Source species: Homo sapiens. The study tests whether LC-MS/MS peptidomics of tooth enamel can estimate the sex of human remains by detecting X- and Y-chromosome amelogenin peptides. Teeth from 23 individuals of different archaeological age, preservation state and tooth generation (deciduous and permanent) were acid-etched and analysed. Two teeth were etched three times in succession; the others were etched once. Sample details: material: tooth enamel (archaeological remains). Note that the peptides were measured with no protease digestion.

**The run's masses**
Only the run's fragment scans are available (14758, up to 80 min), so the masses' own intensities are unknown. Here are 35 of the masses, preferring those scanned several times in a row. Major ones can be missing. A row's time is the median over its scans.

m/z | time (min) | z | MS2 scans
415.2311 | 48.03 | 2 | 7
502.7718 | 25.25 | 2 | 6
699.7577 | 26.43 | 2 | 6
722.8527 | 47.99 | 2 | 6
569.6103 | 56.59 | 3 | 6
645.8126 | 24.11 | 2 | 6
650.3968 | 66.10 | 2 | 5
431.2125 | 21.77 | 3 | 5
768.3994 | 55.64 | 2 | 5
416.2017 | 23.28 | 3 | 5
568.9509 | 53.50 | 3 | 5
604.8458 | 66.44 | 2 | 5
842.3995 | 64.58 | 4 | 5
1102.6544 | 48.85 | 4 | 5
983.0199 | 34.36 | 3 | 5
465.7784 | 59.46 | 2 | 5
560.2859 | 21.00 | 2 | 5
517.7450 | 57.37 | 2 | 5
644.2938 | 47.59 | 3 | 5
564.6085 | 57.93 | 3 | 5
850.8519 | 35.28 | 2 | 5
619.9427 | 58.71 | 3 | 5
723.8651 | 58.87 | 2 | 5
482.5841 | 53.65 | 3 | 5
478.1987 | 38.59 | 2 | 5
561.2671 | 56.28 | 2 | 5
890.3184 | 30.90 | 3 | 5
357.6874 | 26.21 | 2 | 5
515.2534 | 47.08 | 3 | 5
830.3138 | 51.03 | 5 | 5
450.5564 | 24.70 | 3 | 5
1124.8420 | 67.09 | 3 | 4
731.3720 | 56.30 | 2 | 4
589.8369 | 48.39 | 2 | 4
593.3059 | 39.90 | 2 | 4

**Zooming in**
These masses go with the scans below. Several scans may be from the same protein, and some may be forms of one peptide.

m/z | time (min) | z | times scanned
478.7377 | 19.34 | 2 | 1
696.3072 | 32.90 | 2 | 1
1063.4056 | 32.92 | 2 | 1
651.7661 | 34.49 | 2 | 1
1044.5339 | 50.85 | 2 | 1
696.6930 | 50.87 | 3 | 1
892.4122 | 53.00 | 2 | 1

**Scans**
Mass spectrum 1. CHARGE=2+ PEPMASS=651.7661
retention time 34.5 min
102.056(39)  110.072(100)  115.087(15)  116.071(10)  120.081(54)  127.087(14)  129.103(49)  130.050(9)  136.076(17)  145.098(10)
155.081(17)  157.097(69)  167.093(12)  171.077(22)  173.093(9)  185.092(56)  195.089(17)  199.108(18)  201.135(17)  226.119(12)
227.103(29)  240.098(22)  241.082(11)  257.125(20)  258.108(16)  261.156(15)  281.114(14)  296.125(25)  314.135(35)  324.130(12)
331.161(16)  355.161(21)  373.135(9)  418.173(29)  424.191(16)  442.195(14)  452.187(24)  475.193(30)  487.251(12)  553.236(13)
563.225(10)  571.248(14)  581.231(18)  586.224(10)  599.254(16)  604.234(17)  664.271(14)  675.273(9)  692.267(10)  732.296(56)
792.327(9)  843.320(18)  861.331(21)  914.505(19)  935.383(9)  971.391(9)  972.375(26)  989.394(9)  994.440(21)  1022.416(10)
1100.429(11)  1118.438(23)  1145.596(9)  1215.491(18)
Marked peaks:
immonium H 110.072
a2 157.097
b2 185.092
y7 732.296
immonium F 120.081
immonium E 102.056
b3 314.135
y4 475.193
PE internal 227.103
y3 418.173
y9-NH3 972.375
b3-H2O 296.125
y10 1118.438
EQ-H2O internal 240.098
y8 861.331
PEQ internal 355.161
y8-H2O 843.320
y11 1215.491
PE-CO internal 199.108
GH internal 195.089
y5 604.234
EQ internal 258.108
y2 281.114
b4 442.195
EGH internal 324.130
GH-CO internal 167.093
y10-H2O 1100.429
y5-H2O 586.224
b10 1022.416
y6 675.273
y9 989.394
y9-H2O 971.391
Candidate: SPEQEGAEGHFD
Confidence: secure

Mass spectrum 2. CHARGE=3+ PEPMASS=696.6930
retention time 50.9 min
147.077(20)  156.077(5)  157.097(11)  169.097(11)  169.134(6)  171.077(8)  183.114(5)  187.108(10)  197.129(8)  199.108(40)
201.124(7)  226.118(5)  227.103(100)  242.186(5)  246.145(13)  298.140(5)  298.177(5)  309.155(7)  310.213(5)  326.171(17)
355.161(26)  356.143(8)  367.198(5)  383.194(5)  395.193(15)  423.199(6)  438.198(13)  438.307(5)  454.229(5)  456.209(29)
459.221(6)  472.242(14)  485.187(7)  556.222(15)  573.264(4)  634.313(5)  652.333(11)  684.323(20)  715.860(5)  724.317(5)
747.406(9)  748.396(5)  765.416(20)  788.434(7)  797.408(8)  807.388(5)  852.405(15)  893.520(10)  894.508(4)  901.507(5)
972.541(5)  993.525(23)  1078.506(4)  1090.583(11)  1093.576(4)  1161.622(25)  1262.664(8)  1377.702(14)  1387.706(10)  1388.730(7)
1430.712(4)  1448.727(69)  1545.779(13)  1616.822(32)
Marked peaks:
b2 227.103
b13 1448.727
a2 199.108
b15 1616.822
b4 456.209
b3 355.161
y2 147.077
b7 765.416
PEV internal 326.171
PEEEA internal 556.222
PAPE internal 395.193
y5 472.242
b12 1377.702
b14 1545.779
b4-H2O 438.198
y3 246.145
AP internal 169.097
VG internal 157.097
b6 652.333
b8 893.520
b7-H2O 747.406
PEE internal 356.143
PV internal 197.129
PEEE internal 485.187
PV-CO internal 169.134
PVLK internal 438.307
b9-H2O 972.541
TPV internal 298.177
PEVG internal 383.194
LK internal 242.186
b13-H2O++ 715.860
EAP internal 298.140
PVL internal 310.213
b7-NH3 748.396
y5-H2O 454.229
b6-H2O 634.313
b13-H2O 1430.712
Candidate: PEQTPVLKPEEEAPAPEVGA
Confidence: probable

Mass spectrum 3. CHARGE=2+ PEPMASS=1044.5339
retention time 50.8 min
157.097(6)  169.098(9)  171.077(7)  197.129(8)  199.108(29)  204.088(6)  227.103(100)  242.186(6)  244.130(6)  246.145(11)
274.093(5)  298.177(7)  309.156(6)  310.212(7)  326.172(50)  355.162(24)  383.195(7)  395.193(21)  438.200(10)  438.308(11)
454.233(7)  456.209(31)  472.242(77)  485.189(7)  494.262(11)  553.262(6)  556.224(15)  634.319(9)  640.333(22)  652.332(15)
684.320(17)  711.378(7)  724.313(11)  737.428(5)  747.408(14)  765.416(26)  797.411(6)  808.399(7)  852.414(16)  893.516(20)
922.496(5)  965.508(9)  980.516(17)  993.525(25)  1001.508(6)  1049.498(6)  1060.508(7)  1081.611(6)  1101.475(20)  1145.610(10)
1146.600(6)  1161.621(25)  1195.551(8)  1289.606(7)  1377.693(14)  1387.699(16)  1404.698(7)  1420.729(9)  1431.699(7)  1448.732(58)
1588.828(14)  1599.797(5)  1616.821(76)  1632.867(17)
The same neutral mass as scan 2, in a different charge state and at about the same time. Recurring here: scan 2's b6, b7, b8, b12, b13, b15, y3 and y5.
Marked peaks:
b2 227.103
y5 472.242
b15 1616.821
b13 1448.732
PEV internal 326.172
b4 456.209
a2 199.108
b7 765.416
b3 355.162
y7 640.333
PAPE internal 395.193
b8 893.516
y16 1632.867
PEEEA internal 556.224
b6 652.332
b7-H2O 747.408
a15 1588.828
b12 1377.693
y3 246.145
PVLK internal 438.308
PAPEV internal 494.262
b4-H2O 438.200
a13 1420.729
AP internal 169.098
b6-H2O 634.319
PV internal 197.129
y12 1195.551
PEVG internal 383.195
y5-H2O 454.233
TPV internal 298.177
PEEE internal 485.189
PVL internal 310.212
b13-NH3 1431.699
b5 553.262
VG internal 157.097
LK internal 242.186
b15-NH3 1599.797
Candidate: PEQTPVLKPEEEAPAPEVGA
Confidence: secure

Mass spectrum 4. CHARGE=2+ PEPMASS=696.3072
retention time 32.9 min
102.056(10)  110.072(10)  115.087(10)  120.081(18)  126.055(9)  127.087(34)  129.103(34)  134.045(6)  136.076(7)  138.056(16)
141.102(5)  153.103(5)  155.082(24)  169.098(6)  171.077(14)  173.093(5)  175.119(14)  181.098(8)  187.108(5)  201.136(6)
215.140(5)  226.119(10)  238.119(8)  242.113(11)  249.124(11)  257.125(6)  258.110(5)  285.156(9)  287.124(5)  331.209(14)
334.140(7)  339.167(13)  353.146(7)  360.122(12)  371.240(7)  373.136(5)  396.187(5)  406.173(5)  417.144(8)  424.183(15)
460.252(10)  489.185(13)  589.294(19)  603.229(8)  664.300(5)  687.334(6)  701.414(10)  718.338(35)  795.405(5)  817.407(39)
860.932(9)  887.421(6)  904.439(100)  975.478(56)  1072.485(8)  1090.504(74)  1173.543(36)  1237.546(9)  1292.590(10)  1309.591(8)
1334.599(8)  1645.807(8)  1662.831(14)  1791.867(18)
Marked peaks:
y8 904.439
y10 1090.504
y9 975.478
y7 817.407
y11-CH4SO 1173.543
y6 718.338
a2 127.087
b2 155.082
y5 589.294
b5-CH4SO 424.183
y3 331.209
y1 175.119
PM[+15.9949]D internal 360.122
y4 460.252
immonium E 102.056
y11 1237.546
y10-H2O 1072.485
b4 417.144
b3-CH4SO 238.119
y12 1334.599
b4-CH4SO 353.146
SV-H2O internal 169.098
y8-NH3 887.421
SV internal 187.108
Candidate: GPM[+15.9949]DASVEEEGVR
Confidence: secure

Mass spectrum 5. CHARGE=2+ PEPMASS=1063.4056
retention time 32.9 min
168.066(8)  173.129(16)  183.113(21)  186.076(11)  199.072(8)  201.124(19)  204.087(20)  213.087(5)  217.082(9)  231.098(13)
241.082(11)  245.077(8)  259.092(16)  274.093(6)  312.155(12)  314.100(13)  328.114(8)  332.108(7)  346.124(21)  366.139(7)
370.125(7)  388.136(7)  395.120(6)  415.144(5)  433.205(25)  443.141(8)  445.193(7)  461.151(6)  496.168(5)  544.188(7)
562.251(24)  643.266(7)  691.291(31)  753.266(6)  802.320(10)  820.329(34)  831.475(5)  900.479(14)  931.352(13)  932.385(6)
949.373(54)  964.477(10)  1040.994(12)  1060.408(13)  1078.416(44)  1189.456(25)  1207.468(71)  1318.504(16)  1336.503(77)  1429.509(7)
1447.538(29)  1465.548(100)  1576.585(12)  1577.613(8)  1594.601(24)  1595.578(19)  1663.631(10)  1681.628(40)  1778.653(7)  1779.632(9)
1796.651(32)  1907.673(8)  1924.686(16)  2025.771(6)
Marked peaks:
y11 1465.548
y10 1336.503
y9 1207.468
y7 949.373
y8 1078.416
y13 1681.628
y6 820.329
y14 1796.651
y5 691.291
y11-H2O 1447.538
y3 433.205
y9-H2O 1189.456
y4 562.251
y12 1594.601
TED internal 346.124
b2-H2O 183.113
b2 201.124
y2-H2O 259.092
y10-H2O 1318.504
a2 173.129
TE internal 231.098
EDS-H2O internal 314.100
y8-H2O 1060.408
b3-H2O 312.155
y12-H2O 1576.585
y6-H2O 802.320
y13-H2O 1663.631
SE internal 217.082
y14-NH3 1779.632
y15-H2O 1907.673
TED-H2O internal 328.114
ED internal 245.077
SE-H2O internal 199.072
EEE internal 388.136
b4 445.193
y14-H2O 1778.653
b6-H2O 643.266
EDS internal 332.108
EEE-H2O internal 370.125
EDSE internal 461.151
TE-H2O internal 213.087
Candidate: VTEDSEEEEEEEEEREE
Confidence: secure

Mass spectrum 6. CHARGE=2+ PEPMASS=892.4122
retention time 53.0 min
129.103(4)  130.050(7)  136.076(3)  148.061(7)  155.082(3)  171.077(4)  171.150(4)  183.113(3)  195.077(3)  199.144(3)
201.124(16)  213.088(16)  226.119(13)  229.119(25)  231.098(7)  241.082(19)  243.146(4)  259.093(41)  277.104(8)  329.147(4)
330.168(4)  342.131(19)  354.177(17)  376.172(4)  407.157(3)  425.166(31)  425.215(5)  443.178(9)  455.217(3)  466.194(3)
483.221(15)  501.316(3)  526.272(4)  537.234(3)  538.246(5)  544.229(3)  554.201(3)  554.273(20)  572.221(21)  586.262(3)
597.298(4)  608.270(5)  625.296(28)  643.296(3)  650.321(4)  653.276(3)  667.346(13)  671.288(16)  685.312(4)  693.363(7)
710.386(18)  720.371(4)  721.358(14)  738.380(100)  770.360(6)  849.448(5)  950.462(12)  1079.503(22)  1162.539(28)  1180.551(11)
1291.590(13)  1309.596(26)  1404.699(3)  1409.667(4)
Marked peaks:
b7 738.380
y2-H2O 259.093
b6 625.296
b11-H2O 1162.539
b12 1309.596
EV internal 229.119
b10 1079.503
PDETE internal 572.221
PDE internal 342.131
a7 710.386
PQQ internal 354.177
PDETEV internal 671.288
PD internal 213.088
EV-CO internal 201.124
PQQE internal 483.221
b7-NH3 721.358
PQ internal 226.119
b12-H2O 1291.590
PQQEAL internal 667.346
b9 950.462
b11 1180.551
PDET internal 443.178
y2 277.104
y1-H2O 130.050
y1 148.061
ET internal 231.098
b4 425.215
b6-NH3 608.270
VV-CO internal 171.150
y3 376.172
b7-H2O 720.371
TEV internal 330.168
QEA internal 329.147
a6 597.298
VV internal 199.144
b5-NH3 537.234
LPDE internal 455.217
Candidate: APQQEALPDETEVVEE
Confidence: secure

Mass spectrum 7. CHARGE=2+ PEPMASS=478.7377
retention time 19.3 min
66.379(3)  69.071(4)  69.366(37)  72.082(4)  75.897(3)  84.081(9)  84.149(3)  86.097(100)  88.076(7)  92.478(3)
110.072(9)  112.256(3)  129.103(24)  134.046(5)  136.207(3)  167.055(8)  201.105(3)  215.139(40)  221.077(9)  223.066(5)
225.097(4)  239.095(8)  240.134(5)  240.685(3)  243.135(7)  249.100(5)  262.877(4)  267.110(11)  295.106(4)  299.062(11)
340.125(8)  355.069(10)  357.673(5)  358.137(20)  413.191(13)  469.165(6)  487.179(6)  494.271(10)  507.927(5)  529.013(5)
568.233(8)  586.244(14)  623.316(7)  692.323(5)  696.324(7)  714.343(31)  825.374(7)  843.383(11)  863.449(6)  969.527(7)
Marked peaks:
immonium L/I 86.097
a2 215.139
y6 714.343
y3 358.137
y5 586.244
y7-H2O++ 413.191
EH internal 267.110
y7 843.383
KVEH internal 494.271
immonium H 110.072
immonium K-NH3 84.081
y2 221.077
y5-H2O 568.233
y3-H2O 340.125
b2 243.135
y6-H2O 696.324
y7-H2O 825.374
y4-H2O 469.165
y4 487.179
EH-H2O internal 249.100
y6++ 357.673
y1 134.046
HS internal 225.097
immonium V 72.082
Candidate: IEKVEHSD
Confidence: secure

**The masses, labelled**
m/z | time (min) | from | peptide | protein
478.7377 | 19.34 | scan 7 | IEKVEHSD | B2M
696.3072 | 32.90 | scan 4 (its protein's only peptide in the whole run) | GPM[+15.9949]DASVEEEGVR | CST3 (rests on one peptide)
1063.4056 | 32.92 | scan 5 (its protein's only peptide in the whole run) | VTEDSEEEEEEEEEREE | FBLN2 (rests on one peptide)
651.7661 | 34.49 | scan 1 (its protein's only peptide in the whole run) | SPEQEGAEGHFD | OMD (rests on one peptide)
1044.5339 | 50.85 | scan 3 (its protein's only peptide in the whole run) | PEQTPVLKPEEEAPAPEVGA | VTN (rests on one peptide)
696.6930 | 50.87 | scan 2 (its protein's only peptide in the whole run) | PEQTPVLKPEEEAPAPEVGA | VTN (rests on one peptide)
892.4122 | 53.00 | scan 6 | APQQEALPDETEVVEE | SPARC